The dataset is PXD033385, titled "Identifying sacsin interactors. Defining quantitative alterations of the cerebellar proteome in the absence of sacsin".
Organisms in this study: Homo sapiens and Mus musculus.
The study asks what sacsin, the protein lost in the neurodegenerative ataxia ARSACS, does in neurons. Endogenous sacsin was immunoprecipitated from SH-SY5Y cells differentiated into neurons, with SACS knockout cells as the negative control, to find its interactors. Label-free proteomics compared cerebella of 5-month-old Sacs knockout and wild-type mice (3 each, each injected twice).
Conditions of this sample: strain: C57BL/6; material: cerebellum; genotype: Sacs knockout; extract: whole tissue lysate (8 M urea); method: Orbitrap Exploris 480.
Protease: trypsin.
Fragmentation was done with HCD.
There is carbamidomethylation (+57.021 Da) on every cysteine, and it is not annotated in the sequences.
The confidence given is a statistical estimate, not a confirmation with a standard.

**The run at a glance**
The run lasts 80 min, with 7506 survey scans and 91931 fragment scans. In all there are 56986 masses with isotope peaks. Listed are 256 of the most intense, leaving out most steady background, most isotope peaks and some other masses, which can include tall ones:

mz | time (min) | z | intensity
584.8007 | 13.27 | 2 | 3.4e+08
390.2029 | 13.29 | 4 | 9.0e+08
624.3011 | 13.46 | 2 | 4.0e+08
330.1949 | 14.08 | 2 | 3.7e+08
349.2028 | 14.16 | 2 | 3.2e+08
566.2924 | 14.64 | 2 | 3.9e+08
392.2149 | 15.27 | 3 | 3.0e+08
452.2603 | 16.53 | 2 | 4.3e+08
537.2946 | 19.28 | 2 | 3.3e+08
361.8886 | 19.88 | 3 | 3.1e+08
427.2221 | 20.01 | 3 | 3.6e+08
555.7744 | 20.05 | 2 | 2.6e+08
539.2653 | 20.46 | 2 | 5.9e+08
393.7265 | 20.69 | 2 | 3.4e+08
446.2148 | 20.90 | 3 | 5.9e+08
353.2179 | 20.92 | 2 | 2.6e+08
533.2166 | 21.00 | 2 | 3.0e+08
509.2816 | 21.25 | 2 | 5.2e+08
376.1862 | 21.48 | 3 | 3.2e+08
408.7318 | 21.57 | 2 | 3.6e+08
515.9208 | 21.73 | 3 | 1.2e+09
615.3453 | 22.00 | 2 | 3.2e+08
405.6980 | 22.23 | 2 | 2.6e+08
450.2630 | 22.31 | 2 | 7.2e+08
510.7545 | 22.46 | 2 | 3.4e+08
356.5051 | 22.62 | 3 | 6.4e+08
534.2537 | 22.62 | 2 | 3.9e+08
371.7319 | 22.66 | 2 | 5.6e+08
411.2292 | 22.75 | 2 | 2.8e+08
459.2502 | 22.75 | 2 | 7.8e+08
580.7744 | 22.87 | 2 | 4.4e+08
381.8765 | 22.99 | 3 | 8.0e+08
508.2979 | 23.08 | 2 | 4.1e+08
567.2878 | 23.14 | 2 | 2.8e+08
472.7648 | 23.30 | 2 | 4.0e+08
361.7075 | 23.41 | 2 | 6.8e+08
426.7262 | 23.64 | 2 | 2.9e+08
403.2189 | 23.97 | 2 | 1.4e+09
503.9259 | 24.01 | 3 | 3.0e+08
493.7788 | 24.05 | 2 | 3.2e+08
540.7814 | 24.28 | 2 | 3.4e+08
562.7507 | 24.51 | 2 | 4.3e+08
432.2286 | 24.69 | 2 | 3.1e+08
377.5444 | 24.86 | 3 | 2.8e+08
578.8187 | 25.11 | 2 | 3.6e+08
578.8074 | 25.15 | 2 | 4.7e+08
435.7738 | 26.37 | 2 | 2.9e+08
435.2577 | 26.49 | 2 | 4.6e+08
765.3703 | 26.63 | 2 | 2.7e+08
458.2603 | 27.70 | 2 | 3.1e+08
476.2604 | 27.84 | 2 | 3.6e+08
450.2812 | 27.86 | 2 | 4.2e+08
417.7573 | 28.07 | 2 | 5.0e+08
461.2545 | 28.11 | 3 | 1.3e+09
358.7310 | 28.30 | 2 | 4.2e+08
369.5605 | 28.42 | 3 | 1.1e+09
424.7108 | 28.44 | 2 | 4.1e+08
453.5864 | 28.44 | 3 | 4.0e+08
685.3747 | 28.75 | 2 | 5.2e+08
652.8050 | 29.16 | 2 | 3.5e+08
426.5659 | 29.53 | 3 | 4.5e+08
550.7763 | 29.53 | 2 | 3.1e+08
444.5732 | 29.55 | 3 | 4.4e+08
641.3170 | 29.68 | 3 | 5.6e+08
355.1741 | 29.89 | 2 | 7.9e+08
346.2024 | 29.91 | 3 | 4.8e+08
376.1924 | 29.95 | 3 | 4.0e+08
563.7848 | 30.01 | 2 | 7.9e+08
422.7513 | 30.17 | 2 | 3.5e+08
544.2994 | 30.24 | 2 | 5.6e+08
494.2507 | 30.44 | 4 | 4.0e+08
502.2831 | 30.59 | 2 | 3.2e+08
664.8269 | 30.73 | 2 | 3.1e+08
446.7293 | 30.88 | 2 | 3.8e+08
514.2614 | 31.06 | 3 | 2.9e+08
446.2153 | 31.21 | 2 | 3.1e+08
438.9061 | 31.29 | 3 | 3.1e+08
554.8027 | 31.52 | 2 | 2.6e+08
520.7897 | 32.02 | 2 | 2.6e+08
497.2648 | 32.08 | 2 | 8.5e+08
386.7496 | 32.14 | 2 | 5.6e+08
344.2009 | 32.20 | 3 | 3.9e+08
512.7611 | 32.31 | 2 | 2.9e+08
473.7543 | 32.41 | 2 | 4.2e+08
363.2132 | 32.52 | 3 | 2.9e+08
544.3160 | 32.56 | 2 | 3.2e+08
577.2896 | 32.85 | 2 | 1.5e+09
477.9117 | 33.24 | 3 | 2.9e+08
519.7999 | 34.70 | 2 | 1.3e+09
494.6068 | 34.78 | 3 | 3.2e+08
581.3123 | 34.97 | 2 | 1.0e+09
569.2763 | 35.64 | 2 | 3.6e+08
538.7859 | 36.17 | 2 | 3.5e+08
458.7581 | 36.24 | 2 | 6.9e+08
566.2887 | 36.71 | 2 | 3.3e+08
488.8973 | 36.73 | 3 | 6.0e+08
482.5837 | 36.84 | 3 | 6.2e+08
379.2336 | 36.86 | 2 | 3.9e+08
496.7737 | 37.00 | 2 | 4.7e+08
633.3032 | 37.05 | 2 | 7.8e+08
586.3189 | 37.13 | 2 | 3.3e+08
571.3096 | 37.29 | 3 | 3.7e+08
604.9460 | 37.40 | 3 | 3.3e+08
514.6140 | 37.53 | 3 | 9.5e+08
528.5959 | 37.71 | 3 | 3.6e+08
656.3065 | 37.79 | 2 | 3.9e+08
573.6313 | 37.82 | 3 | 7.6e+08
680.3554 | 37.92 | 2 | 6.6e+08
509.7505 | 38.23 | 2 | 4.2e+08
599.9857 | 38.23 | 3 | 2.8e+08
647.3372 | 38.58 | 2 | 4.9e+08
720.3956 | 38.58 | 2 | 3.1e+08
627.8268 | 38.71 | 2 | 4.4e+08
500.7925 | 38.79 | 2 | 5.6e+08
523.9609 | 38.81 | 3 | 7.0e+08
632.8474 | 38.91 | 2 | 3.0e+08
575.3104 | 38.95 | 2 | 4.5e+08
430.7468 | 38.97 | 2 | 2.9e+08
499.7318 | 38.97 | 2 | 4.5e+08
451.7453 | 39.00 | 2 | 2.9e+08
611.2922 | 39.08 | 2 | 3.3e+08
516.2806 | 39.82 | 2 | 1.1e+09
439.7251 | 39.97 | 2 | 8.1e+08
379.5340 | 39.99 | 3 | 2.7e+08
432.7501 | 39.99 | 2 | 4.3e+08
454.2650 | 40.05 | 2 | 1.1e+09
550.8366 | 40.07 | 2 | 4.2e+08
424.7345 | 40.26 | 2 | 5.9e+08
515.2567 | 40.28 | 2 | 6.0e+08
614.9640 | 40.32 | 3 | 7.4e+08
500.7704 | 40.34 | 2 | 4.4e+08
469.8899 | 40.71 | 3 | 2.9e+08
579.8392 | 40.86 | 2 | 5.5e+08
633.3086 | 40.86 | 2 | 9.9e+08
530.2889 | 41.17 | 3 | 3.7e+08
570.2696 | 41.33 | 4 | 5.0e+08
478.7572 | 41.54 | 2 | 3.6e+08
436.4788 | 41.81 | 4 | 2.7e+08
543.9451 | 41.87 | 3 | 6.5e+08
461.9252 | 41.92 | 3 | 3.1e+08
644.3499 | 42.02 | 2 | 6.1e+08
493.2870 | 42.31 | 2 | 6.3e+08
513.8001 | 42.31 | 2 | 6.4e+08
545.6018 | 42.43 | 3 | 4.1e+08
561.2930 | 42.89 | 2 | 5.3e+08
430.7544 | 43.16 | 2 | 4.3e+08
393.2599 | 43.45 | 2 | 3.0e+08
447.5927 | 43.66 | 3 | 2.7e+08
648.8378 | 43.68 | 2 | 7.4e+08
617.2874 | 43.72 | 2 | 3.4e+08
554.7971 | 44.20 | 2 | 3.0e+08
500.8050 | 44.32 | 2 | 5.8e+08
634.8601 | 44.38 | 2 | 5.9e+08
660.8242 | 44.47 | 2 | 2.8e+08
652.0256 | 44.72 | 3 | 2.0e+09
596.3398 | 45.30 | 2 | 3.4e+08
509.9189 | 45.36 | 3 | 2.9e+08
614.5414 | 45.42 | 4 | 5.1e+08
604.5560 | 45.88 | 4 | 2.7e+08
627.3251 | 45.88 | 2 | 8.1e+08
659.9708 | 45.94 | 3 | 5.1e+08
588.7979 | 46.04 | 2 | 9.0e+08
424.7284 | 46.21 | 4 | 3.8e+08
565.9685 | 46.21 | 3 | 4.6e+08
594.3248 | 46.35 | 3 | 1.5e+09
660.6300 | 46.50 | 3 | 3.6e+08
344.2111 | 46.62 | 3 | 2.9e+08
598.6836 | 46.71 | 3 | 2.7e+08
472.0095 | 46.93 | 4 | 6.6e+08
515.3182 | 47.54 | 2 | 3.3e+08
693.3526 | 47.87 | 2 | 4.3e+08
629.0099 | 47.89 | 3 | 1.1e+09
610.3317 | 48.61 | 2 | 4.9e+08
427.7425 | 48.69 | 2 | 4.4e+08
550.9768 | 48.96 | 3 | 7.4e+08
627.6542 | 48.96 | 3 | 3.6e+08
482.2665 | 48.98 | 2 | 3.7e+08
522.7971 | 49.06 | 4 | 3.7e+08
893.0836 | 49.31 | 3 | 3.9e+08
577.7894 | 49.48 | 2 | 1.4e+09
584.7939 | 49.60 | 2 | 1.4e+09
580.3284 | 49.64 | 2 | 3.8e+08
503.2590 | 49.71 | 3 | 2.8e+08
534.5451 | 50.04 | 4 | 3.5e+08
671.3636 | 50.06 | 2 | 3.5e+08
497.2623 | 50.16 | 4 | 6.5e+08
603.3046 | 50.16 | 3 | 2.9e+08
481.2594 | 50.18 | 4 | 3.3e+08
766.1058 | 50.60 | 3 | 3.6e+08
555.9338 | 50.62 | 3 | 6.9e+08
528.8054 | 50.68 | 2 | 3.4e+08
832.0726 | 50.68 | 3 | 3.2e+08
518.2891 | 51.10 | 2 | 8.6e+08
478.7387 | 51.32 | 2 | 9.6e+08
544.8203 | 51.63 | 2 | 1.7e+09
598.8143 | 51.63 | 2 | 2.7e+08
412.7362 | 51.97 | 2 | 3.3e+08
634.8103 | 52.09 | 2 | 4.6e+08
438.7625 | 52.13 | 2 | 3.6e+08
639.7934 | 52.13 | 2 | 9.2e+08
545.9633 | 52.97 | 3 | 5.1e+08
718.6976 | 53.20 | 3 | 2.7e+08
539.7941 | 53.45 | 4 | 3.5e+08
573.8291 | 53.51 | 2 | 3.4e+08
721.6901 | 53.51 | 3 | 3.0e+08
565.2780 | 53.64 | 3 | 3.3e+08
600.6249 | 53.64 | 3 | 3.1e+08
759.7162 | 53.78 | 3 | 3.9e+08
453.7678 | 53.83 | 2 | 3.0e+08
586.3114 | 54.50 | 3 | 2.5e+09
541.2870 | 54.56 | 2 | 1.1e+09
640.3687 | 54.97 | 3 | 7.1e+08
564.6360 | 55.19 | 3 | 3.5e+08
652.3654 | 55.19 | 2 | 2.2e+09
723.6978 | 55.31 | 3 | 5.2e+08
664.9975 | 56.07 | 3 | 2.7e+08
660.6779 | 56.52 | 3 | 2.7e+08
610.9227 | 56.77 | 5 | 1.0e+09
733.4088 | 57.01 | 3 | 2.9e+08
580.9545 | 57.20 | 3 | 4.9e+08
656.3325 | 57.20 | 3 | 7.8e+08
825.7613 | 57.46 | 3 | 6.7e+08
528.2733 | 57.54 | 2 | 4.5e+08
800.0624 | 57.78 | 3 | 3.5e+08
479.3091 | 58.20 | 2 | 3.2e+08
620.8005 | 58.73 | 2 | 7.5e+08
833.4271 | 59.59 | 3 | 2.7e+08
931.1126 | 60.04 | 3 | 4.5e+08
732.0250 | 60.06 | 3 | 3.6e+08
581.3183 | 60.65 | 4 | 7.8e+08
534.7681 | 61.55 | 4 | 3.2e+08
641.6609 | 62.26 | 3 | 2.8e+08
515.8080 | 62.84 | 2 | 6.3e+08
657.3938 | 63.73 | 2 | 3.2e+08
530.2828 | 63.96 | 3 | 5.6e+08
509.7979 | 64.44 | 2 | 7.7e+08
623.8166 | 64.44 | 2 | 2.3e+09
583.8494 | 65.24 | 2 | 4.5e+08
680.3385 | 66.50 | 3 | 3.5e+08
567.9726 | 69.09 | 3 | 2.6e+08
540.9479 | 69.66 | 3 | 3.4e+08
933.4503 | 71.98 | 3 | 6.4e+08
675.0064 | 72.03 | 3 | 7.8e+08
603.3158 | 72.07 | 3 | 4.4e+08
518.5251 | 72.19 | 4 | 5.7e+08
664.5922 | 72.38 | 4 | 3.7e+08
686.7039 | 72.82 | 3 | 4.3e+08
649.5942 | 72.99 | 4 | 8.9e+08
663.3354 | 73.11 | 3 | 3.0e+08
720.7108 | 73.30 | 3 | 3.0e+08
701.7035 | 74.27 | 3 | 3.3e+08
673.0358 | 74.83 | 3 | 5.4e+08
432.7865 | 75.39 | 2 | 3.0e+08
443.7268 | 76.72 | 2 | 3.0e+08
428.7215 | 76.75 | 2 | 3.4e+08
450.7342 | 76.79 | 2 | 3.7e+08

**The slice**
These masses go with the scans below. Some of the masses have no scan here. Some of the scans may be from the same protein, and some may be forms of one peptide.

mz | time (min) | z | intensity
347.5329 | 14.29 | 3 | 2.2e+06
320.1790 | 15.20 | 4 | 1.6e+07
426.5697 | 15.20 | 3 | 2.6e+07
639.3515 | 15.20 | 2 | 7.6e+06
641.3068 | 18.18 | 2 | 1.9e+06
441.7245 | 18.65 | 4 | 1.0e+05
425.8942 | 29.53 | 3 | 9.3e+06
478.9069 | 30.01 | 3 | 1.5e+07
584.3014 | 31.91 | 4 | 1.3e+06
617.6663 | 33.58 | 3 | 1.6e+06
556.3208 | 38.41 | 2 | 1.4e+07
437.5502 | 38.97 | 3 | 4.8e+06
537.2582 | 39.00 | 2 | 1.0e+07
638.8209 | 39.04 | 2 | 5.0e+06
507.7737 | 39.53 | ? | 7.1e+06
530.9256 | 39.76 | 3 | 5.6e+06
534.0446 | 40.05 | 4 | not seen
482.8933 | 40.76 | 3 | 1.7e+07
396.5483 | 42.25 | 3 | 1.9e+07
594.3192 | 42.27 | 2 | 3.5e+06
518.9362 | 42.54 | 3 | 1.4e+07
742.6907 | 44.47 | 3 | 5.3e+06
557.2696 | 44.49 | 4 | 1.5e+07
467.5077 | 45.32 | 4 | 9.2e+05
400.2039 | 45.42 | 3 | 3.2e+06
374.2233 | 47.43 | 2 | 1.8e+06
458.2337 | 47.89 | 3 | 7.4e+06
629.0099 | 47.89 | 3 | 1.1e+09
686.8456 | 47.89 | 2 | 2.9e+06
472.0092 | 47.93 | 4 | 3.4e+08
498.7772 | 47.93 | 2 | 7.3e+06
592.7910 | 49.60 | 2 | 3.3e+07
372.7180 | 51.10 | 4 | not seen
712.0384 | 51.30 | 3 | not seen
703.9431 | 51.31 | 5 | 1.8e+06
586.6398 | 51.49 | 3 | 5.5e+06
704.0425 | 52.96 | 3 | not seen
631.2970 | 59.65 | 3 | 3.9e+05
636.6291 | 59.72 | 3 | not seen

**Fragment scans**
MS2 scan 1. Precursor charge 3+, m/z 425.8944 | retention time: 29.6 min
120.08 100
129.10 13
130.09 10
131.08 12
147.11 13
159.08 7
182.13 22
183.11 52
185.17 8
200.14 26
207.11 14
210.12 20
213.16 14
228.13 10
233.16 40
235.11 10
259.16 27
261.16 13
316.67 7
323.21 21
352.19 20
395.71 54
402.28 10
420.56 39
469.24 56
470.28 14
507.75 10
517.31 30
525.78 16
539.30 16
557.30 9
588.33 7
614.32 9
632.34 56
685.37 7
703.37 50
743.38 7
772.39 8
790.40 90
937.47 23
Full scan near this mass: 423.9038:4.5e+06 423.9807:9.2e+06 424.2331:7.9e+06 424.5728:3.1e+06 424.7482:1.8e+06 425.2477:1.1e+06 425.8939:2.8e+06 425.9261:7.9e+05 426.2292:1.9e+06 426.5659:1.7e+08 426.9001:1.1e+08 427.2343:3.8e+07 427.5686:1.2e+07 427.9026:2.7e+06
Ranking:
- QIFPSAKDNQK | 70%
- QIPFSAKDNQK | 10%
- QIFPSADKNQK | 10%
Annotation for the first candidate: imm. F (120.08); y1-H2O (129.10); y1-NH3 (130.09); int. SA-CO (131.08); y1 (147.11); int. SA (159.08); int. AK (200.14); int. IF-CO (233.16); int. IF (261.16); y5 2+ (316.67); y6 2+ (352.19); y7 2+ (395.71); b4-NH3 (469.24); y5-H2O (614.32); y5 (632.34); y6-H2O (685.37); y6 (703.37); y7-H2O (772.39); y7 (790.40)

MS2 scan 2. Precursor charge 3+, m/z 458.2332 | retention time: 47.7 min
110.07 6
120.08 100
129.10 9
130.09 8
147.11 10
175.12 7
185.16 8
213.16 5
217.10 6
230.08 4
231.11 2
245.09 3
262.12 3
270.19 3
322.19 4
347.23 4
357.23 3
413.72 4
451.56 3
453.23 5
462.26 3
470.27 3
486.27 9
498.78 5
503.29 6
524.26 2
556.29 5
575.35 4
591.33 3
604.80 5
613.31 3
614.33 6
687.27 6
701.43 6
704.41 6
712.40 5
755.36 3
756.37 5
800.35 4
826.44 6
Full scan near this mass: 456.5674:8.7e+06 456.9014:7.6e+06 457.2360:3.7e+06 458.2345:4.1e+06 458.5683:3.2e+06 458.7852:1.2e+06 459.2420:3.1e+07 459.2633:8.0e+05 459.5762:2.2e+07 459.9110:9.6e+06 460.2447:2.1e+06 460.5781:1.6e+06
Ranking:
- FNDGLNHLDSLK | 99%
Annotation: imm. H (110.07); imm. F (120.08); y1-H2O (129.10); y1-NH3 (130.09); y1 (147.11); int. ND (230.08); b2-NH3 (245.09); b2 (262.12); y3 (347.23); y7 2+ (413.72); y4 (462.26); y8 2+ (470.27); y9 2+ (498.78); y10 2+ (556.29); y5 (575.35); b11-H2O 2+ (604.80); y11 2+ (613.31); y6 (712.40); y7 (826.44)

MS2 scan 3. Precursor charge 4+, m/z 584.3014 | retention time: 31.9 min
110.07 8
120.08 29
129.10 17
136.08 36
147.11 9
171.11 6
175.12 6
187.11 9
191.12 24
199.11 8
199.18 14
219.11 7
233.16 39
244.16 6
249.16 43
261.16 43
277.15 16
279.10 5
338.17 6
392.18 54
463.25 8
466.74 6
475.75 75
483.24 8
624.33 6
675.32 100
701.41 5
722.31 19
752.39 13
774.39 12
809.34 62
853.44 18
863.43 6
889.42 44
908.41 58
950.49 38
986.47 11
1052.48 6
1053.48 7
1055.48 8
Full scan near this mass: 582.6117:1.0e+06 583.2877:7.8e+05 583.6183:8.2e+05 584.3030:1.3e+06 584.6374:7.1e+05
Ranking:
- IIVNSHSPASSAAISQQDFHPK | 60%
Annotation: imm. H (110.07); imm. F (120.08); y1-H2O (129.10); y1 (147.11); y3 2+ (191.12); a2 (199.18); y2 (244.16); y8 (986.47)
Apparently also in the isolation window: LYDVPANSMR [z=2] - y1 (175.12); b2 (277.15); b3 (392.18); y6 (675.32); y7 (774.39); y8 (889.42); y9 (1052.48)

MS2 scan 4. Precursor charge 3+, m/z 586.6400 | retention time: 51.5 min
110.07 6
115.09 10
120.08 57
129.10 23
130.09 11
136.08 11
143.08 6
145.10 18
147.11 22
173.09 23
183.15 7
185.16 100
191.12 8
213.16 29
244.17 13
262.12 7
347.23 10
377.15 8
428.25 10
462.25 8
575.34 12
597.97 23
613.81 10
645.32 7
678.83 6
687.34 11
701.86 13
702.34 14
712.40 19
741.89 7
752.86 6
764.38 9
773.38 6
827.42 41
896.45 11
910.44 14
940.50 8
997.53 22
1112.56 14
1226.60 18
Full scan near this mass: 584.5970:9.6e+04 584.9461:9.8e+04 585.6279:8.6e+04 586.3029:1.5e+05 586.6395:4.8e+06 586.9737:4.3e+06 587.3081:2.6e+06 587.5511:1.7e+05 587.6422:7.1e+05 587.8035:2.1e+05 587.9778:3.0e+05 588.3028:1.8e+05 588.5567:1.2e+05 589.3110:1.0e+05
Against scan 2, the neutral mass is about 385.22 Da heavier. Shared peaks include scan 2's y1, y3, y4, y5 and y6.
Ranking:
- VITAFNDGLN(+0.98)HLDSLK | 99%
Annotation: imm. H (110.07); imm. F (120.08); y1-H2O (129.10); y1-NH3 (130.09); int. TA-CO (145.10); y1 (147.11); int. TA (173.09); a2 (185.16); b2 (213.16); int. FN (262.12); y3 (347.23); int. FND (377.15); y4 (462.25); y5 (575.34); y11 2+ (613.81); y12-NH3 2+ (678.83); y12 2+ (687.34); y6 (712.40); y14 2+ (773.38); y7 (827.42); y8 (940.50); y9 (997.53); y10 (1112.56); y11 (1226.60)

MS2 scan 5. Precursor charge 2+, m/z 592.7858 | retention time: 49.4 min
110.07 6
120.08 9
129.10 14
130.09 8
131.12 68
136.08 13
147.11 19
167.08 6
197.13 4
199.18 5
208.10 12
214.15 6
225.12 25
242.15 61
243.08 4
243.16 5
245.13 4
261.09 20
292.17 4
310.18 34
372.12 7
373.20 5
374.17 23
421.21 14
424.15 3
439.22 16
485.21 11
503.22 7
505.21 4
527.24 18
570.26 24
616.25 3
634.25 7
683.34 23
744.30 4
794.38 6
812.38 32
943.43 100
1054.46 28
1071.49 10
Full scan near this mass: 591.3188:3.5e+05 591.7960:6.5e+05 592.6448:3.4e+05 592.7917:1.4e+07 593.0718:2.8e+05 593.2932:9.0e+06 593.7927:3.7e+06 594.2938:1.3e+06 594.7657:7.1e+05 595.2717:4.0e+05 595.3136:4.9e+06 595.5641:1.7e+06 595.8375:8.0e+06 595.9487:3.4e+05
Ranking:
- LQMELMEYK | 99%
Annotation: y1-H2O (129.10); y1-NH3 (130.09); imm. Y (136.08); y1 (147.11); a2 (214.15); b2-NH3 (225.12); b2 (242.15); int. ME-H2O (243.08); int. LM (245.13); int. ME (261.09); y2-H2O (292.17); y2 (310.18); int. MEL (374.17); y3-H2O (421.21); int. MEY (424.15); y3 (439.22); b4-NH3 (485.21); int. ELME (503.22); int. MELM (505.21); y8-H2O 2+ (527.24); y4 (570.26); y5 (683.34); y6-H2O (794.38); y6 (812.38); y7 (943.43); y8-NH3 (1054.46); y8 (1071.49)

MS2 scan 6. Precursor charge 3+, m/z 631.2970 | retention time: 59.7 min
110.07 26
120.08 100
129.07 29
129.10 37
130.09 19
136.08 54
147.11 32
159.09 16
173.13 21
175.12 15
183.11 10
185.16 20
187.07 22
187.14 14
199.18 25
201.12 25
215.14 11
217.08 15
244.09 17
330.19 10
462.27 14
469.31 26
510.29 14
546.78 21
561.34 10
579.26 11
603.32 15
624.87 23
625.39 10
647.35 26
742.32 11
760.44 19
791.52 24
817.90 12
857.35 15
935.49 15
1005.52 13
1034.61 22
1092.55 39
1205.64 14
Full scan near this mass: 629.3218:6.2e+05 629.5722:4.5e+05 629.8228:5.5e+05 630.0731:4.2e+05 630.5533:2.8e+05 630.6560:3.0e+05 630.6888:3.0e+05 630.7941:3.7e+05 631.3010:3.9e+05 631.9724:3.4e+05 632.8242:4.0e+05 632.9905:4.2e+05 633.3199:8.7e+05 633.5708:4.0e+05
Ranking:
- AGEGNEEISNMIHSYIK | 99%
Annotation: imm. H (110.07); b2 (129.07); y1-H2O (129.10); y1-NH3 (130.09); imm. Y (136.08); y1 (147.11); int. GEG (244.09); y4 (510.29); y9 2+ (546.78); y10 2+ (603.32); y5 (647.35); y6 (760.44); y14 2+ (817.90); y8 (1005.52); y9 (1092.55); y10 (1205.64)

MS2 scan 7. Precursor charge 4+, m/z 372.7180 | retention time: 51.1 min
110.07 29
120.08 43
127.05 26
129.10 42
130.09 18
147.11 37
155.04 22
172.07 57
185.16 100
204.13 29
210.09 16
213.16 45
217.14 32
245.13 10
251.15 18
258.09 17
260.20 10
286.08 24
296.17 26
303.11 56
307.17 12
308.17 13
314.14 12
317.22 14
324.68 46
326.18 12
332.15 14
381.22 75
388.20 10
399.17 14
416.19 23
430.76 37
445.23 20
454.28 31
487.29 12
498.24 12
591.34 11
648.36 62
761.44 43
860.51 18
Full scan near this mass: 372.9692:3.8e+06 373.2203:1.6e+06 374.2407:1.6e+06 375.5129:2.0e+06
Ranking:
- GNMIVIVLGHHLGK | 99%
Annotation: imm. H (110.07); y1-H2O (129.10); y1-NH3 (130.09); y1 (147.11); b2-NH3 (155.04); b2 (172.07); int. IV-CO (185.16); y2 (204.13); int. IV (213.16); int. MI-CO (217.14); int. MI (245.13); int. HL (251.15); b3-NH3 (286.08); y5 2+ (296.17); b3 (303.11); int. LGH (308.17); y3 (317.22); y6 2+ (324.68); int. GHH (332.15); y7 2+ (381.22); a4 (388.20); b4-NH3 (399.17); b4 (416.19); y8 2+ (430.76); int. LGHH (445.23); y4 (454.28); b5-NH3 (498.24); y5 (591.34); y6 (648.36); y7 (761.44); y8 (860.51)

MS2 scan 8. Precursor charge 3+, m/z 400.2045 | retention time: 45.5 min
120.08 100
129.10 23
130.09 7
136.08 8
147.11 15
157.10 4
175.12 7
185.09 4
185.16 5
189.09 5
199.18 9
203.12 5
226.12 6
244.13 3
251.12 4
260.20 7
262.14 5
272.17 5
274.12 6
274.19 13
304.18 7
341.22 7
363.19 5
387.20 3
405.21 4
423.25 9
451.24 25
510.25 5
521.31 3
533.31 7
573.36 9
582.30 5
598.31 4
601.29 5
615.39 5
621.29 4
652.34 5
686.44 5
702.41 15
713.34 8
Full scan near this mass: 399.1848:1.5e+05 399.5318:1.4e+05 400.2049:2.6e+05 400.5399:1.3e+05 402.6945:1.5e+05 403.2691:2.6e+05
Ranking:
- RFFFDVGS(-18.01)NK | 70%
- RFFFD(-18.01)VGSNK | 10%
Annotation for the first candidate: imm. F (120.08); y1-H2O (129.10); y1-NH3 (130.09); y1 (147.11); int. VG (157.10); int. VGS(-18.01) (226.12); y2-NH3 (244.13); b2 (304.18); y4 (387.20); a3 (423.25); b3 (451.24); b4 (598.31); y6 (601.29); b5 (713.34)

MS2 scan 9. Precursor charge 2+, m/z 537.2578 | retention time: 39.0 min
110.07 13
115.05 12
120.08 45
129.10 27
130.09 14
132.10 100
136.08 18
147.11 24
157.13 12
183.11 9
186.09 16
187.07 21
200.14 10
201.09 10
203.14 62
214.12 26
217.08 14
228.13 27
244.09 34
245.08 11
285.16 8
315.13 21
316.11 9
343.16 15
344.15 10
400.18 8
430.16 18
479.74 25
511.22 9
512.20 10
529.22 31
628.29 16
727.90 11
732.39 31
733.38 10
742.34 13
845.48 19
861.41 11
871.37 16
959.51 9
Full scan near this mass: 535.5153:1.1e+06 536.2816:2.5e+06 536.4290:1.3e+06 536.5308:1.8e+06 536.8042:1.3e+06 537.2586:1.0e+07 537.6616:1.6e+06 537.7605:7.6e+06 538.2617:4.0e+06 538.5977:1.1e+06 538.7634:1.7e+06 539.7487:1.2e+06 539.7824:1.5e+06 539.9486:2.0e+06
Ranking:
- VNADEVGGEAL | 99%
Annotation: y1 (132.10); y2 (203.14); b2 (214.12); int. GGE (244.09); b3 (285.16); int. GGEA (315.13); int. ADE (316.11); int. EVGG (343.16); int. DEV (344.15); b4 (400.18); int. NADE (430.16); b5-H2O (511.22); b5-NH3 (512.20); b5 (529.22); b6 (628.29); b8 (742.34); b9 (871.37)

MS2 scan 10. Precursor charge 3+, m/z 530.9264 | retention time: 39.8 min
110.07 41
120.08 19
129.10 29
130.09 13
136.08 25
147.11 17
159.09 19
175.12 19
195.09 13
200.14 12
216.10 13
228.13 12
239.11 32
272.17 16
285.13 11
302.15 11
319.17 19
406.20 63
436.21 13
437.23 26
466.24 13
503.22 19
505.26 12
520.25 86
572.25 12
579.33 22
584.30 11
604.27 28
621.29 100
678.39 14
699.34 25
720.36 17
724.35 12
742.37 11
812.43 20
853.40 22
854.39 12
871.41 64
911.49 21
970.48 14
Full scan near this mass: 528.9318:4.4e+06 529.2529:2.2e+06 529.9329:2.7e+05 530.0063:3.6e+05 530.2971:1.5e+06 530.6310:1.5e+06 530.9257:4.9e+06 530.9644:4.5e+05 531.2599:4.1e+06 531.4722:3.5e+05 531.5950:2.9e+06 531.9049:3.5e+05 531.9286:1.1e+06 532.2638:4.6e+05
Ranking:
- WIHFGTEVTNSSGR | 99%
Annotation: imm. H (110.07); imm. F (120.08); imm. W (159.09); y1 (175.12); int. TN (216.10); a2 (272.17); int. HF (285.13); y3-NH3 (302.15); y3 (319.17); y4 (406.20); b7 2+ (436.21); b3 (437.23); y5-NH3 (503.22); y5 (520.25); b4 (584.30); y6-NH3 (604.27); y6 (621.29); y7 (720.36); b6-H2O (724.35); b6 (742.37); b7-H2O (853.40); b7 (871.41); b8 (970.48)

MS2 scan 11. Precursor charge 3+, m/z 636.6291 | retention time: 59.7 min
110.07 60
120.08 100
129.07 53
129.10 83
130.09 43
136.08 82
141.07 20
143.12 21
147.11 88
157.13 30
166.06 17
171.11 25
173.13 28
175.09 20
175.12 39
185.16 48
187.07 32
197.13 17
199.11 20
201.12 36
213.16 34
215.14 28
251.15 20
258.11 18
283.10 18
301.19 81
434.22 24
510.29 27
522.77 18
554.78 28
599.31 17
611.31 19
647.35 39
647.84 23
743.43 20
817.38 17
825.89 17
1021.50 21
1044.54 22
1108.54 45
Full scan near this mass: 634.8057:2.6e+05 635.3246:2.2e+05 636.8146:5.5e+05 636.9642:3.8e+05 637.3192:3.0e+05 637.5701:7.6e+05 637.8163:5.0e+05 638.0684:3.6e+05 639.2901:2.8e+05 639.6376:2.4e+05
Against scan 6, this peptide measures about 16.00 Da heavier. The peaks in common include that scan's b2, y1, y4 and y5. Shifted by that mass, divided by the ion's charge: that scan's y8 to 1021.50, y9 to 1108.54, y9 2+ to 554.78, y10 2+ to 611.31, y14 2+ to 825.89.
Ranking:
- AGEGNEEISNM(+15.99)IHSYIK | 99%
Annotation: imm. H (110.07); b2 (129.07); y1-H2O (129.10); y1-NH3 (130.09); imm. Y (136.08); y1 (147.11); b3 (258.11); y4 (510.29); y9-CH4SO 2+ (522.77); y9 2+ (554.78); y10 2+ (611.31); y5 (647.35); y14-NH3 2+ (817.38); y14 2+ (825.89); y8 (1021.50); y9-CH4SO (1044.54); y9 (1108.54)

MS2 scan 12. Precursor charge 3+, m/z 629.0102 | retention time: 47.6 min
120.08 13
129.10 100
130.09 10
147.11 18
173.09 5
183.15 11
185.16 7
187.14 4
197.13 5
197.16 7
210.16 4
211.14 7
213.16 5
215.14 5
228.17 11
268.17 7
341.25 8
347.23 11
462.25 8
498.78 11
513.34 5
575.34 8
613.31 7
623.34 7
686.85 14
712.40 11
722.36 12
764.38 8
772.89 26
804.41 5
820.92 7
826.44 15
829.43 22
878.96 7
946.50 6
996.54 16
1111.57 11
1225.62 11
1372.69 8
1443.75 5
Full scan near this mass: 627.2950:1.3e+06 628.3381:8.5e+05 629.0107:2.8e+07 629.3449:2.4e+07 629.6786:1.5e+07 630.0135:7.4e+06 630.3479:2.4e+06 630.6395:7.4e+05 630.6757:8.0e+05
Against scan 2, this peptide measures about 512.33 Da heavier. The two peak together, so the shorter may have broken off the longer in the ion source. The peaks in common include scan 2's y1, y3, y4, y5, y6, y7, y9 2+ and y11 2+.
Ranking:
- KVITAFNDGLNHLDSLK | 99%
Annotation: imm. F (120.08); y1-H2O (129.10); y1-NH3 (130.09); y1 (147.11); int. TA (173.09); int. VI-CO (185.16); int. IT-CO (187.14); int. IT-H2O (197.13); b2-H2O (210.16); b2-NH3 (211.14); int. VI (213.16); int. IT (215.14); b2 (228.17); b3 (341.25); y3 (347.23); y4 (462.25); y9 2+ (498.78); b5 (513.34); y5 (575.34); y11 2+ (613.31); prec-NH3 3+ (623.34); y12 2+ (686.85); y6 (712.40); y13 2+ (722.36); y14-NH3 2+ (764.38); y14 2+ (772.89); b15-H2O 2+ (804.41); y15-NH3 2+ (820.92); y7 (826.44); y15 2+ (829.43); y16 2+ (878.96); b9 (946.50); y9 (996.54); y10 (1111.57); y11 (1225.62); y12 (1372.69)

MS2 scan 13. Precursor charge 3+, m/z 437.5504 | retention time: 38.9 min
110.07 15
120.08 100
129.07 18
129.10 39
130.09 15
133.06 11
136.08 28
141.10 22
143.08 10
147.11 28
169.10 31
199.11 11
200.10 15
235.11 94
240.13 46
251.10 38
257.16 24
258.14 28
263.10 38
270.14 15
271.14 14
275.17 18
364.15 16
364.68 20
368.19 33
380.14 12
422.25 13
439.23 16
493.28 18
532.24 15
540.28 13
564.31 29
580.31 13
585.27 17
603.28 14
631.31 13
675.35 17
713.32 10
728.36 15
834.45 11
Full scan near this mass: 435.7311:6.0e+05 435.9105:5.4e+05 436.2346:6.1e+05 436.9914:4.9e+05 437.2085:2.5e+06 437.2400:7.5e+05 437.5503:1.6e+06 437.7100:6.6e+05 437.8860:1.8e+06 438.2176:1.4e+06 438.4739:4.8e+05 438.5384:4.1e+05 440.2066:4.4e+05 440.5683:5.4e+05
Ranking:
- DFTP(+15.99)AAQAAFQK | 70%
Annotation: imm. F (120.08); y1-H2O (129.10); y1-NH3 (130.09); int. AA (143.08); y1 (147.11); int. AQ (200.10); a2 (235.11); y2-H2O (257.16); y2-NH3 (258.14); b2 (263.10); int. AAQ (271.14); y2 (275.17); b3 (364.15); y3 (422.25); y4 (493.28); y5 (564.31); y6-NH3 (675.35); y8 (834.45)

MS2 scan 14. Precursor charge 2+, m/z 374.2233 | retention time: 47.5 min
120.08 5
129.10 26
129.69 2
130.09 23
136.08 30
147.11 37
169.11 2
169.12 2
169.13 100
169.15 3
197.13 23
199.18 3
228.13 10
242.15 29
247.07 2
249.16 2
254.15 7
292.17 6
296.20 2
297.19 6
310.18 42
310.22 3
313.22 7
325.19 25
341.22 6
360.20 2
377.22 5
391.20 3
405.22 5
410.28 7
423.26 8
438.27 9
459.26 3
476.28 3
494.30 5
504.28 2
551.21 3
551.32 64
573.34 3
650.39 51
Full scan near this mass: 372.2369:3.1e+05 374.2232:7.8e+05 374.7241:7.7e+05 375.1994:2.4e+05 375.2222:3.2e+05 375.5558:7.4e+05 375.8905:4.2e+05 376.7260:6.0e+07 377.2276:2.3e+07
Ranking:
- PVGALYK | 99%
Annotation: y1-H2O (129.10); y1-NH3 (130.09); imm. Y (136.08); y1 (147.11); a2 (169.13); b2 (197.13); int. VGA (228.13); int. GAL (242.15); b3 (254.15); y2-H2O (292.17); a4 (297.19); y2 (310.18); b4 (325.19); int. VGAL (341.22); int. GALY (405.22); a5 (410.28); y3 (423.26); b5 (438.27); y4-H2O (476.28); y4 (494.30); y5 (551.32); y6 (650.39)

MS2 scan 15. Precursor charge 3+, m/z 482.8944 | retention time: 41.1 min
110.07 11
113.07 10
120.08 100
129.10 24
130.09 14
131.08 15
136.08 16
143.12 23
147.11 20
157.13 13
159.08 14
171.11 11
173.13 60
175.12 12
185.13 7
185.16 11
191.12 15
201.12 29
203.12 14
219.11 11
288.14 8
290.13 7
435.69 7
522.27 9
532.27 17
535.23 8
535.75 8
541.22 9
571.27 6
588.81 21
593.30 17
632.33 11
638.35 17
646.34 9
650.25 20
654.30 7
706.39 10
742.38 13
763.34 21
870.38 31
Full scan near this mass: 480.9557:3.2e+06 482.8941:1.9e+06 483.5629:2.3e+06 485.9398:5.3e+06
Ranking:
- GTFASLSELHCD(-18.01)K | 85%
Annotation: imm. H (110.07); imm. F (120.08); y1-H2O (129.10); y1-NH3 (130.09); a2 (131.08); y1 (147.11); b2 (159.08); b3-H2O (288.14); y7 2+ (435.69); b10 2+ (522.27); y9 2+ (535.75); y4 (541.22); y10 2+ (571.27); y5 (654.30); y7 (870.38)

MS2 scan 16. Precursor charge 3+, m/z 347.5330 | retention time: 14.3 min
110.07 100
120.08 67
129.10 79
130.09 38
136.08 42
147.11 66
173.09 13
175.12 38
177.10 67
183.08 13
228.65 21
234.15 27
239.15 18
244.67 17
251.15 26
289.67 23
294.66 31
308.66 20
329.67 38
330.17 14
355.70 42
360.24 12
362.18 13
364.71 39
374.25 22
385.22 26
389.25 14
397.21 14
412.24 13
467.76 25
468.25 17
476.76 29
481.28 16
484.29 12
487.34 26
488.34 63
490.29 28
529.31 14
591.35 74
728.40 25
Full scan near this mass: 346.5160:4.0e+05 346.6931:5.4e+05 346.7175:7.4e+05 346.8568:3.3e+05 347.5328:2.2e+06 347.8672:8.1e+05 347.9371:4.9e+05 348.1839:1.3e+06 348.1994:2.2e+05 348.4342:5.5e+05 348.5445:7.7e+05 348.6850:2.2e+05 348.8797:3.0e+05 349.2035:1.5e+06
Ranking:
- AQLHTTTLR | 99%
Annotation: imm. H (110.07); y1 (175.12); b2-NH3 (183.08); y6-H2O 2+ (355.70); y6 2+ (364.71); y3 (389.25); y7-H2O 2+ (412.24); y8-NH3 2+ (476.76); y4 (490.29); y5 (591.35); y6 (728.40)

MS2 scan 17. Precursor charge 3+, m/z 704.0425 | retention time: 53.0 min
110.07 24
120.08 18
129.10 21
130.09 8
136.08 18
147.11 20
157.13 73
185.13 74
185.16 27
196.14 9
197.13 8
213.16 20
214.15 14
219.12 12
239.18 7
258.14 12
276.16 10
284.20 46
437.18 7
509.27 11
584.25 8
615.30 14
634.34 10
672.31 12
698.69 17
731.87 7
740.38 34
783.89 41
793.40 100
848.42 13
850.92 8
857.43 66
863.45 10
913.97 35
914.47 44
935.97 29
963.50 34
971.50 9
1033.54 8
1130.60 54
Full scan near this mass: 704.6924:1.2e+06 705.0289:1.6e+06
Ranking:
- AIVLFSPDHPGLTGTSQIEK | 99%
Annotation: imm. H (110.07); imm. F (120.08); y1-H2O (129.10); y1-NH3 (130.09); y1 (147.11); a2 (157.13); b2 (185.13); int. IV-CO (185.16); int. IV (213.16); y2-H2O (258.14); y2 (276.16); b3 (284.20); int. SPDH (437.18); y12 2+ (634.34); y14-NH3 2+ (731.87); y14 2+ (740.38); y15 2+ (783.89); y16-H2O 2+ (848.42); y16 2+ (857.43); y8 (863.45); y17 2+ (913.97); y17 2+ 13C (914.47); y18 2+ (963.50); y10 (1033.54); y11 (1130.60)

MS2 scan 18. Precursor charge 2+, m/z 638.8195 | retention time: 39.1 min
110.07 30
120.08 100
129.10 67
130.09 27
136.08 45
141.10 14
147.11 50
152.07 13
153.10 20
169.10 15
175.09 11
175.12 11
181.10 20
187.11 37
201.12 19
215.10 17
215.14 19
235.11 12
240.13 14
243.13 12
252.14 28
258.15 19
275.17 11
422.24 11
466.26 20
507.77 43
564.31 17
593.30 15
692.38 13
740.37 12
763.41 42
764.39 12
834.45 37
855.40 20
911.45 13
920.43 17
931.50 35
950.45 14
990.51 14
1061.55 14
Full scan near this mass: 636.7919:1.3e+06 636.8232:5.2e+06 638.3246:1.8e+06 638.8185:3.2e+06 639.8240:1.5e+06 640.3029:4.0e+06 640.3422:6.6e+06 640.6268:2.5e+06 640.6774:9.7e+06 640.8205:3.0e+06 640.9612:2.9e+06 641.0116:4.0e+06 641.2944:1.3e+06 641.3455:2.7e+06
Ranking:
- DFT(-18.01)PAAQAAFQK | 80%
- D(-18.01)FTPAAQAAFQK | 5%
Annotation for the first candidate: imm. F (120.08); y1-H2O (129.10); y1-NH3 (130.09); int. PA-CO (141.10); y1 (147.11); int. T(-18.01)P-CO (153.10); int. PA (169.10); int. T(-18.01)P (181.10); a2 (235.11); int. PAA (240.13); int. T(-18.01)PA (252.14); y2-NH3 (258.15); y2 (275.17); y3 (422.24); y9 2+ (466.26); y10 2+ (507.77); y5 (564.31); y6 (692.38); y7 (763.41); y8 (834.45); b9 (855.40); y9 (931.50)

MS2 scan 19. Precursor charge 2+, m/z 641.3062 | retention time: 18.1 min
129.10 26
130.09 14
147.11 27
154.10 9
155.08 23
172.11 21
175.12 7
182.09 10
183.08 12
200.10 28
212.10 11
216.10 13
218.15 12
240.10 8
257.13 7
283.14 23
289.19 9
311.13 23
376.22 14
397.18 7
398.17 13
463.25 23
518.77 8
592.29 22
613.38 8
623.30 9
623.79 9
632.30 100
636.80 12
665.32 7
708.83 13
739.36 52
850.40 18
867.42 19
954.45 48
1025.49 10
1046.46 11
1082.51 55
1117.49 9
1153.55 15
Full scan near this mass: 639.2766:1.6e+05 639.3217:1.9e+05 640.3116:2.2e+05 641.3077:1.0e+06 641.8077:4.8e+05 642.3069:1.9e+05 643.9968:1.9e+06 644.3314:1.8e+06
Ranking:
- QAGASQFESSAAK | 99%
Annotation: y1-H2O (129.10); y1-NH3 (130.09); y1 (147.11); a2 (172.11); b2-H2O (182.09); b2-NH3 (183.08); b2 (200.10); int. SQ (216.10); y2 (218.15); b3-NH3 (240.10); b3 (257.13); y3 (289.19); b4-NH3 (311.13); y4 (376.22); b5-H2O (397.18); b5-NH3 (398.17); y5 (463.25); y6 (592.29); prec-H2O 2+ (632.30); y7 (739.36); y8-NH3 (850.40); y8 (867.42); y9 (954.45); y10 (1025.49); b11-H2O (1046.46); y11 (1082.51); b12-H2O (1117.49); y12 (1153.55)

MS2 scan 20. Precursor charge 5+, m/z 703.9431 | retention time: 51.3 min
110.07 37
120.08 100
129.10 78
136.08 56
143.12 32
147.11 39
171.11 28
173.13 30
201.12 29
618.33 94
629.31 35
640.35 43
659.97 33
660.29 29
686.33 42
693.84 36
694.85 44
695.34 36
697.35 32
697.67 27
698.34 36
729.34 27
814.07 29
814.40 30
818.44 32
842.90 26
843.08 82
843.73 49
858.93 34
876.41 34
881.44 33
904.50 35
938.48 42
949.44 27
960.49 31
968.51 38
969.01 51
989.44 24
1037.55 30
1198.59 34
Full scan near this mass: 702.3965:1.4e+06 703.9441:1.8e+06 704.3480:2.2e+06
Ranking:
- LQAQCQFLSDGYVAHLGQLEAGSHSHAPSGPPR | 90%
Annotation: imm. H (110.07); imm. F (120.08); imm. Y (136.08); y13 2+ (629.31); y14 2+ (693.84); b6 (729.34); y24 3+ (814.07); y16 2+ (814.40); y8 (818.44); y17 2+ (842.90); y25 3+ (843.08); b7 (876.41)

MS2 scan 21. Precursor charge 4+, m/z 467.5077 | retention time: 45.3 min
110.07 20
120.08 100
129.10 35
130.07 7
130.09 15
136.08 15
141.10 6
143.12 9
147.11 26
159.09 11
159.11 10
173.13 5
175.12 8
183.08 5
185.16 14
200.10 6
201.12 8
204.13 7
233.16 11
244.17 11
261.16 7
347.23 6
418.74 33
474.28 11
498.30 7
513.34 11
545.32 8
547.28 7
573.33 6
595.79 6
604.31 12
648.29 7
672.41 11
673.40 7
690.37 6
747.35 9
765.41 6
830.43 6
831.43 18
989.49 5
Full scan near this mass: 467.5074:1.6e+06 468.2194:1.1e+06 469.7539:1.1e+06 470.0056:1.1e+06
Ranking:
- KVITAFND(-18.01)GLNHLDSLK | 20%
- KVITAFNDGLNHLD(-18.01)SLK | 15%
Annotation for the first candidate: imm. H (110.07); imm. F (120.08); y1-H2O (129.10); y1-NH3 (130.09); y1 (147.11); y3 (347.23); b5 (513.34); y10 2+ (547.28); y11-NH3 2+ (595.79); y11 2+ (604.31)

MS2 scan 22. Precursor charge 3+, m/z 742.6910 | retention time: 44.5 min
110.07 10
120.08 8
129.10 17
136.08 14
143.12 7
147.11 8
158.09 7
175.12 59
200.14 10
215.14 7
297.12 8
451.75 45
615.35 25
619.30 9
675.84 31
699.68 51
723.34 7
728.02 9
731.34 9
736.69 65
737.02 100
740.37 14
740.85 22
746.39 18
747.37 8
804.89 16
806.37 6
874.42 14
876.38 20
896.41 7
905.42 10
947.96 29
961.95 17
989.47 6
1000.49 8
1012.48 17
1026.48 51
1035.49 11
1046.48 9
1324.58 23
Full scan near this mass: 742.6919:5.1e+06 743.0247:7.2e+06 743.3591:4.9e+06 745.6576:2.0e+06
Ranking:
- EGQFREELGYDRMPTLER | 99%
Annotation: imm. F (120.08); imm. Y (136.08); y1-NH3 (158.09); y1 (175.12); int. TL (215.14); b3-H2O (297.12); y7 2+ (451.75); y5 (615.35); y10 2+ (619.30); y11 2+ (675.84); y17 3+ (699.68); prec-H2O 3+ (736.69); prec-NH3 3+ (737.02); y12 2+ (740.37); b12 2+ (740.85); y6 (746.39); y13 2+ (804.89); b13 2+ (806.37); y14-NH3 2+ (874.42); b7 (876.38); b15-H2O 2+ (896.41); b15 2+ (905.42); y15-NH3 2+ (947.96); b16 2+ (961.95); b8 (989.47); y8-NH3 (1000.49); b17 2+ (1026.48); b9 (1046.48); b11 (1324.58)

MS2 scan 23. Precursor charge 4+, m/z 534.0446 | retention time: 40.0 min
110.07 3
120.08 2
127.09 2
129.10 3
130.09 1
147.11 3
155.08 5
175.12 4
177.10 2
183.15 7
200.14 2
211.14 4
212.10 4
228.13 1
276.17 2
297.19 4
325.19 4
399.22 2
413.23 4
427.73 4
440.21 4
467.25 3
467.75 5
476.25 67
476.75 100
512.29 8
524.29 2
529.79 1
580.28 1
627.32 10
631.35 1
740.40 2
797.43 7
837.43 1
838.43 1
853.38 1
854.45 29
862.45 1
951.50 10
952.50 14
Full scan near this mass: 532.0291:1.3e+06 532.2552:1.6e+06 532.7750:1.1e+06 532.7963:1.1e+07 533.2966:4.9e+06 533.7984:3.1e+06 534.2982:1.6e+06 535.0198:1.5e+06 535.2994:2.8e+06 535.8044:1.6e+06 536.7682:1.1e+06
Ranking:
- AFHNRSFLLIHERVHTR | 90%
Annotation: imm. H (110.07); imm. F (120.08); y1 (175.12); y2 (276.17); y6 2+ (399.22); y3 (413.23); y7 2+ (467.75); y4 (512.29); y8 2+ (524.29); prec-NH3 4+ (529.79); y6 (797.43)

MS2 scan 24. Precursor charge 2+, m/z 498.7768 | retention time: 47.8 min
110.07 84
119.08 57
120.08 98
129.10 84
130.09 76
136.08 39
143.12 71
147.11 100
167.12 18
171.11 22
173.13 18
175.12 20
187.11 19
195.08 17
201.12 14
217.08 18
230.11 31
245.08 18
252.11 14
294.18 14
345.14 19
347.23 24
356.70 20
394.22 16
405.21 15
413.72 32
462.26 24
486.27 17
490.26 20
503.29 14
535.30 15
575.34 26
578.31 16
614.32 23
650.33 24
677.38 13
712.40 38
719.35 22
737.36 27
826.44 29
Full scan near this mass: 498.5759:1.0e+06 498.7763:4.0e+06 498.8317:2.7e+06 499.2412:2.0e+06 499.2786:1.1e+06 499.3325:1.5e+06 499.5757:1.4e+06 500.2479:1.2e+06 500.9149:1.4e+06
Compared with scan 2, the neutral mass is about 376.14 Da lighter. Recurring here: that scan's y1, y3, y4, y5, y6, y7 and y7 2+.
Ranking:
- GLNHLDSLK | 99%
Annotation: imm. H (110.07); y1-H2O (129.10); y1-NH3 (130.09); a2 (143.12); y1 (147.11); b2 (171.11); int. SL-CO (173.13); int. SL (201.12); int. NH (252.11); y3 (347.23); y6 2+ (356.70); y7-NH3 2+ (405.21); y7 2+ (413.72); y4 (462.26); prec-NH3 2+ (490.26); b5 (535.30); y5 (575.34); b6 (650.33); y6 (712.40); b7-H2O (719.35); b7 (737.36); y7 (826.44)

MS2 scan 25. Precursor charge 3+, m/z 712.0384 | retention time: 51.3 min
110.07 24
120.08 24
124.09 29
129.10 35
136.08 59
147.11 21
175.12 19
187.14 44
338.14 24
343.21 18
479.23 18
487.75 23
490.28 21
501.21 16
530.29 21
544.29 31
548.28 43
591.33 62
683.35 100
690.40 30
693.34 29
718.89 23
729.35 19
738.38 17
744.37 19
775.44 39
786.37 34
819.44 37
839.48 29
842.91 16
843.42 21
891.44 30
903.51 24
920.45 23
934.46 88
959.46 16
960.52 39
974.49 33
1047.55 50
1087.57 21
Ranking:
- KKGSISDGSNILDEVTFPAR | 90%
Annotation: imm. F (120.08); b2 2+ (129.10); y1 (175.12); y3 (343.21); b10-NH3 2+ (479.23); b10 2+ (487.75); y4 (490.28); b11 2+ (544.29); y5 (591.33); y6 (690.40); y7 (819.44); b9-NH3 (843.42); y8 (934.46); b10 (974.49); y9 (1047.55); b11 (1087.57)

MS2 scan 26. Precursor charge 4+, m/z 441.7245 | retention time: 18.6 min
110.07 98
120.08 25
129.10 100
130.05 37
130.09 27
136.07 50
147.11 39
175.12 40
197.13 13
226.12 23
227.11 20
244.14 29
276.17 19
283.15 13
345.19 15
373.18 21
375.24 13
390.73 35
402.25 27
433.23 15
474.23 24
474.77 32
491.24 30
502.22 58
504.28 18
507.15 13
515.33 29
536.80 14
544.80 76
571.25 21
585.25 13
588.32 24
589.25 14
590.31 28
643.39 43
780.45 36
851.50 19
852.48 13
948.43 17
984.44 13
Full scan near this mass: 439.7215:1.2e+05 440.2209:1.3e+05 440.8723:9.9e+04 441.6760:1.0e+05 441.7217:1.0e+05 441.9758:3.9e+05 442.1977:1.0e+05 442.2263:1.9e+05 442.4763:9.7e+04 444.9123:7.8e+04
Ranking:
- SREESSGT(-18.01)PAHQLNLR | 85%
Annotation: imm. H (110.07); y1 (175.12); b2-NH3 (227.11); b2 (244.14); a3 (345.19); b3 (373.18); y6 2+ (390.73); y3 (402.25); a4 (474.23); y8 2+ (474.77); b4 (502.22); y4 (515.33); y10 2+ (544.80); b5-H2O (571.25); y11 2+ (588.32); y5 (643.39); y6 (780.45); b10 (984.44)

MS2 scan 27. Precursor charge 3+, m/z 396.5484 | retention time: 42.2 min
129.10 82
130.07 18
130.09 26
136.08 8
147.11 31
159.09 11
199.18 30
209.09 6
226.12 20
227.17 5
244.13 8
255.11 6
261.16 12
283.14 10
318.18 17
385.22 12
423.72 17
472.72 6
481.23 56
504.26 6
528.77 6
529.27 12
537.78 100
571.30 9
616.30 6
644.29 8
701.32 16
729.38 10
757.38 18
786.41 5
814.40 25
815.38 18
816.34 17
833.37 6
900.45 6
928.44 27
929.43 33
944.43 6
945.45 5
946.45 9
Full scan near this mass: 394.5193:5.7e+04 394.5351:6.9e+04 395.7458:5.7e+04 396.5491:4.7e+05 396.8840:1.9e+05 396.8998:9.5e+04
Ranking:
- ILDRWWGNK | 99%
Annotation: y1-H2O (129.10); y1-NH3 (130.09); y1 (147.11); imm. W (159.09); a2 (199.18); b2 (227.17); y2-NH3 (244.13); y2 (261.16); y3 (318.18); int. LDR (385.22); y6 2+ (423.72); y7-NH3 2+ (472.72); y7 2+ (481.23); y4 (504.26); y8-H2O 2+ (528.77); y8-NH3 2+ (529.27); y8 2+ (537.78); int. LDRW (571.30); int. DRWW (644.29); y7-NH3 (944.43)

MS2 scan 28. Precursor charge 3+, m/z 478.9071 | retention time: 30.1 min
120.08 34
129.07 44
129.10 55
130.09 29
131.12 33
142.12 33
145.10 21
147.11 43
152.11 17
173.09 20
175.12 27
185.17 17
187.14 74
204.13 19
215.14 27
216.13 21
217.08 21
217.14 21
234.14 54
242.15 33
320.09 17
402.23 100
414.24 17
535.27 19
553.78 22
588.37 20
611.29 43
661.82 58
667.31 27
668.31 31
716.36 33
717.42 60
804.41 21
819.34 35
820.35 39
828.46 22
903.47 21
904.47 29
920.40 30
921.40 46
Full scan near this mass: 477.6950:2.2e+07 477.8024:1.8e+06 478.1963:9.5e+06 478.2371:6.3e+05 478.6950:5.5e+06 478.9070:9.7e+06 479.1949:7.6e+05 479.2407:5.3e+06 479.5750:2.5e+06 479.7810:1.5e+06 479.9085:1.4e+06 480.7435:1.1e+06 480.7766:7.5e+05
Ranking: no reliable match

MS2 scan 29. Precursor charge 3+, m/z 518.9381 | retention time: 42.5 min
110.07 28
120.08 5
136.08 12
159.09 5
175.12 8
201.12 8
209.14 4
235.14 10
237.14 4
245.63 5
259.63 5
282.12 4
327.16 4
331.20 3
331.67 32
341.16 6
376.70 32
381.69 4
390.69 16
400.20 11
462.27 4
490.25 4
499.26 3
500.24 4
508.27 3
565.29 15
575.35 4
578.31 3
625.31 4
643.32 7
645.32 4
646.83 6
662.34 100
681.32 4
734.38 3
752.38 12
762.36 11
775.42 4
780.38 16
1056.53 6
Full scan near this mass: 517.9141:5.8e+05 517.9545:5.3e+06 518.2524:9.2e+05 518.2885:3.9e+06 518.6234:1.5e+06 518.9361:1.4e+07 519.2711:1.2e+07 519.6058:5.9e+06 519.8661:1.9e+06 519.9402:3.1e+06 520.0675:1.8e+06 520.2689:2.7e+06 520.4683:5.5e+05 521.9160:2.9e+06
Ranking:
- VYHVGSHIPGWFR | 99%
Annotation: imm. H (110.07); imm. F (120.08); imm. Y (136.08); imm. W (159.09); y1 (175.12); int. HV-CO (209.14); a2 (235.14); int. HV (237.14); int. GSH (282.12); y5 2+ (331.67); int. PGW (341.16); b7-H2O 2+ (381.69); b7 2+ (390.69); b3 (400.20); b4 (499.26); y3 (508.27); y4 (565.29); y10 2+ (578.31); b6-H2O (625.31); b6 (643.32); y5-NH3 (645.32); y11 2+ (646.83); y5 (662.34); a7 (752.38); b7-H2O (762.36); y6 (775.42); b7 (780.38); y9 (1056.53)

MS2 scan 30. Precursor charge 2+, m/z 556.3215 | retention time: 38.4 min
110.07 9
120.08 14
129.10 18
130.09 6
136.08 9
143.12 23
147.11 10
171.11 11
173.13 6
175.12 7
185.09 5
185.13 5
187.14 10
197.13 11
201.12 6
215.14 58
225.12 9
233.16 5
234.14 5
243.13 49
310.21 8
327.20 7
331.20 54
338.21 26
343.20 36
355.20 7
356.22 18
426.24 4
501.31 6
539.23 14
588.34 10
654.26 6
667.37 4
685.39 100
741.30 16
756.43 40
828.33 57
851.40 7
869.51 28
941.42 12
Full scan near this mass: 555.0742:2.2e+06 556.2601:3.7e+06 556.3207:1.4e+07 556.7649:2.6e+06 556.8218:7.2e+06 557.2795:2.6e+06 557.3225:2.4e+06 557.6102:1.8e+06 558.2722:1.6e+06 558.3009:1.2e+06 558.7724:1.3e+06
Ranking:
- ELLAPSGLPSK | 99%
Annotation: y1-H2O (129.10); y1-NH3 (130.09); y1 (147.11); int. PS (185.09); int. LA (185.13); a2 (215.14); b2-H2O (225.12); y2 (234.14); b2 (243.13); y3 (331.20); b3-H2O (338.21); y7 2+ (343.20); int. PSGL (355.20); b3 (356.22); y5 (501.31); y6 (588.34); y7-H2O (667.37); y7 (685.39); y8 (756.43); y9 (869.51)
Apparently also in the isolation window: GLISSDGFCR [z=2] - b2 (171.11); y1 (175.12); y5 (654.26); y6 (741.30); y7 (828.33); y8 (941.42)

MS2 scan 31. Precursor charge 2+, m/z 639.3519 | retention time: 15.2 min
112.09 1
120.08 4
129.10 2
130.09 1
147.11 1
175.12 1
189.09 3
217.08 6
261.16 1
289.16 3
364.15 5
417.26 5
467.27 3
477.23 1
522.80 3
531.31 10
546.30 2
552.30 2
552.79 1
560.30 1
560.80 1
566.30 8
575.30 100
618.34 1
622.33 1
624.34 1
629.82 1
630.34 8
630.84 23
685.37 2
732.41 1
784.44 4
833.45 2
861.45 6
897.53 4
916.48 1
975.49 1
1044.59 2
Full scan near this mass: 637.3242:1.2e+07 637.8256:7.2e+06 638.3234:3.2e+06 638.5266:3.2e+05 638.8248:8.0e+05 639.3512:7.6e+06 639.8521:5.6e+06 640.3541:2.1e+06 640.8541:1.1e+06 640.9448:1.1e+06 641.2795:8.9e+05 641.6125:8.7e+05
Ranking:
- SEFLVRENRK | 99%
Annotation: imm. R-NH3 (112.09); imm. F (120.08); y1-H2O (129.10); y1-NH3 (130.09); y1 (147.11); a2 (189.09); b2 (217.08); int. FL (261.16); b3 (364.15); y3 (417.26); b4 (477.23); y8-NH3 2+ (522.80); y8 2+ (531.31); y4 (546.30); b9 2+ (566.30); prec-H2O 2+ (630.34); prec-NH3 2+ (630.84); y5-NH3 (685.37); b6 (732.41); y6-NH3 (784.44); a7 (833.45); b7 (861.45); y7-NH3 (897.53); b8 (975.49); y8-NH3 (1044.59)

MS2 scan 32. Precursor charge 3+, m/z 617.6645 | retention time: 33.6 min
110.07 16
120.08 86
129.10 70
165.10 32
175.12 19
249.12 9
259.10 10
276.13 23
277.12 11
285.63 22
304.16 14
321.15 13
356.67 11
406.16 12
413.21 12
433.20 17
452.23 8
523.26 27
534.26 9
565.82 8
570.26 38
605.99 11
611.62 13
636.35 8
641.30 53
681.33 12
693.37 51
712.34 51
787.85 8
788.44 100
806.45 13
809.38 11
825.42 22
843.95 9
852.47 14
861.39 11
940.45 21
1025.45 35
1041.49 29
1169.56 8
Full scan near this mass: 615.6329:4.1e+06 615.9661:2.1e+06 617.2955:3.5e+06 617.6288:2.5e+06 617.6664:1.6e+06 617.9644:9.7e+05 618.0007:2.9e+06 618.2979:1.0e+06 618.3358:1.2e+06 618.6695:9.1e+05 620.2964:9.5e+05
Ranking:
- FQGGKREELIGIAYNR | 99%
Annotation: imm. F (120.08); y1 (175.12); b2 (276.13); y3 (452.23); y4 (523.26); y5 (636.35); y6 (693.37); y14 2+ (788.44); y7 (806.45); y15-NH3 2+ (843.95); y15 2+ (852.47)
Apparently also in the isolation window: KFEEFQTDLAAHEER [z=3] - y2 (304.16); y3 (433.20); b4 (534.26); y4 (570.26); y5 (641.30); b5 (681.33); y6 (712.34); b6 (809.38); y7 (825.42); y8 (940.45); b8 (1025.45); y9 (1041.49); y10 (1169.56)

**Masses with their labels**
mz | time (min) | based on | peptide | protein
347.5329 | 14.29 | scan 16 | AQLHTTTLR | Fn3k
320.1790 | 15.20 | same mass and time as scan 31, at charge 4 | SEFLVRENRK | Pura (or a close relative)
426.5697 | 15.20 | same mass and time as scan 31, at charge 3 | SEFLVRENRK | Pura (or a close relative)
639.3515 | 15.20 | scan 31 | SEFLVRENRK | Pura (or a close relative)
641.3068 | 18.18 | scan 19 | QAGASQFESSAAK | Vamp1
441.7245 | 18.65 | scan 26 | SREESSGT(-18.01)PAHQLNLR | Fermt2
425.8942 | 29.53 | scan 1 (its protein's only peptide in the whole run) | QIFPSAKDNQK (uncertain) | Grid1, if the peptide is right (rests on one peptide)
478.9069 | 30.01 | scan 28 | unknown | -
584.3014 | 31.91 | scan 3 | IIVNSHSPASSAAISQQDFHPK (uncertain) | Usp24, if the peptide is right
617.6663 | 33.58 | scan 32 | FQGGKREELIGIAYNR | Fermt2
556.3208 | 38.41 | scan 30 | ELLAPSGLPSK | Kif21a
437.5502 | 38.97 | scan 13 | DFTP(+15.99)AAQAAFQK (uncertain) | Hbb-b1 (or a close relative), if the peptide is right
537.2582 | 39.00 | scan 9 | VNADEVGGEAL | a variant or close relative of Hbb-b1
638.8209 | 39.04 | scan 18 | DFT(-18.01)PAAQAAFQK (site uncertain) | Hbb-b1 (or a close relative)
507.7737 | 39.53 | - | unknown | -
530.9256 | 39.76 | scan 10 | WIHFGTEVTNSSGR | Pitpnm1
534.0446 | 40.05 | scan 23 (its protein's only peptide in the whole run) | AFHNRSFLLIHERVHTR | Znf445 (rests on one peptide)
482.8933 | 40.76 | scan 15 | GTFASLSELHCD(-18.01)K | Hbb-b1 (or a close relative)
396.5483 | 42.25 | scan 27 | ILDRWWGNK | Pitpnm1
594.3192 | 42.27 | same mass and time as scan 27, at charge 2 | ILDRWWGNK | Pitpnm1
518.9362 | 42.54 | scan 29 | VYHVGSHIPGWFR | Pitpnm1
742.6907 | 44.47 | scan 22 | EGQFREELGYDRMPTLER | Mlc1
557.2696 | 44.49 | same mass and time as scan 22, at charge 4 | EGQFREELGYDRMPTLER | Mlc1
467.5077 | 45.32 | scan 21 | KVITAFND(-18.01)GLNHLDSLK (only a guess) | Hbb-b1 (or a close relative), if the peptide is right
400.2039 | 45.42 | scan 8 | RFFFDVGS(-18.01)NK (uncertain) | Pura, if the peptide is right
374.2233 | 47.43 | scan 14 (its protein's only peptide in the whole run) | PVGALYK | Pts (rests on one peptide)
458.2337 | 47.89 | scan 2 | FNDGLNHLDSLK | Hbb-b1 (or a close relative)
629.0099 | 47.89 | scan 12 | KVITAFNDGLNHLDSLK | Hbb-b1 (or a close relative)
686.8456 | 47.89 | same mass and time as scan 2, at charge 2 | FNDGLNHLDSLK | Hbb-b1 (or a close relative)
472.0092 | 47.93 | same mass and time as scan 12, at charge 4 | KVITAFNDGLNHLDSLK | Hbb-b1 (or a close relative)
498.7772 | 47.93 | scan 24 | GLNHLDSLK | Hbb-b1 (or a close relative)
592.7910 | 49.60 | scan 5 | LQMELMEYK | Kif21a (or a close relative)
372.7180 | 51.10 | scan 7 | GNMIVIVLGHHLGK | Hbb-b1 (or a close relative)
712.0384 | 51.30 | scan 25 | KKGSISDGSNILDEVTFPAR | Mlc1
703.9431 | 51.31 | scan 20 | LQAQCQFLSDGYVAHLGQLEAGSHSHAPSGPPR | Pitpnm1
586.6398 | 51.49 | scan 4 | VITAFNDGLN(+0.98)HLDSLK | Hbb-b1 (or a close relative)
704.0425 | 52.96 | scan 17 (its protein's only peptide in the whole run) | AIVLFSPDHPGLTGTSQIEK | Nr2c2 (rests on one peptide)
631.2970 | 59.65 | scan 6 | AGEGNEEISNMIHSYIK | Kif21a
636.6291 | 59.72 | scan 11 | AGEGNEEISNM(+15.99)IHSYIK | Kif21a

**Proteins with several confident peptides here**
- Scans 2, 4, 7, 9, 12, 15, 18 and 24: 8 peptides of Hemoglobin subunit beta-1 (Hbb-b1, P02088) or of its close relatives. Scans 13 and 21 may belong here too.
- Scans 5, 6, 11 and 30: 3 peptides of Kinesin-like protein KIF21A (Kif21a, Q9QXL2). These scans cover residues 396-404, 468-484 and 1212-1222 of its 1672 residues. 1 of the peptides could also come from a close relative.
- Scans 10, 20, 27 and 29: 4 peptides of Membrane-associated phosphatidylinositol transfer protein 1 (Pitpnm1, O35954). These scans cover residues 62-74, 827-835, 966-979 and 1151-1183 of its 1243 residues.
- Scans 22 and 25: 2 peptides of Membrane protein MLC1 (Mlc1, Q8VHK5). These scans cover residues 4-21 and 180-199 of its 382 residues.
- Scans 26 and 32: 2 peptides of Fermitin family homolog 2 (Fermt2, Q8CIB5). These scans cover residues 409-424 and 577-592 of its 680 residues.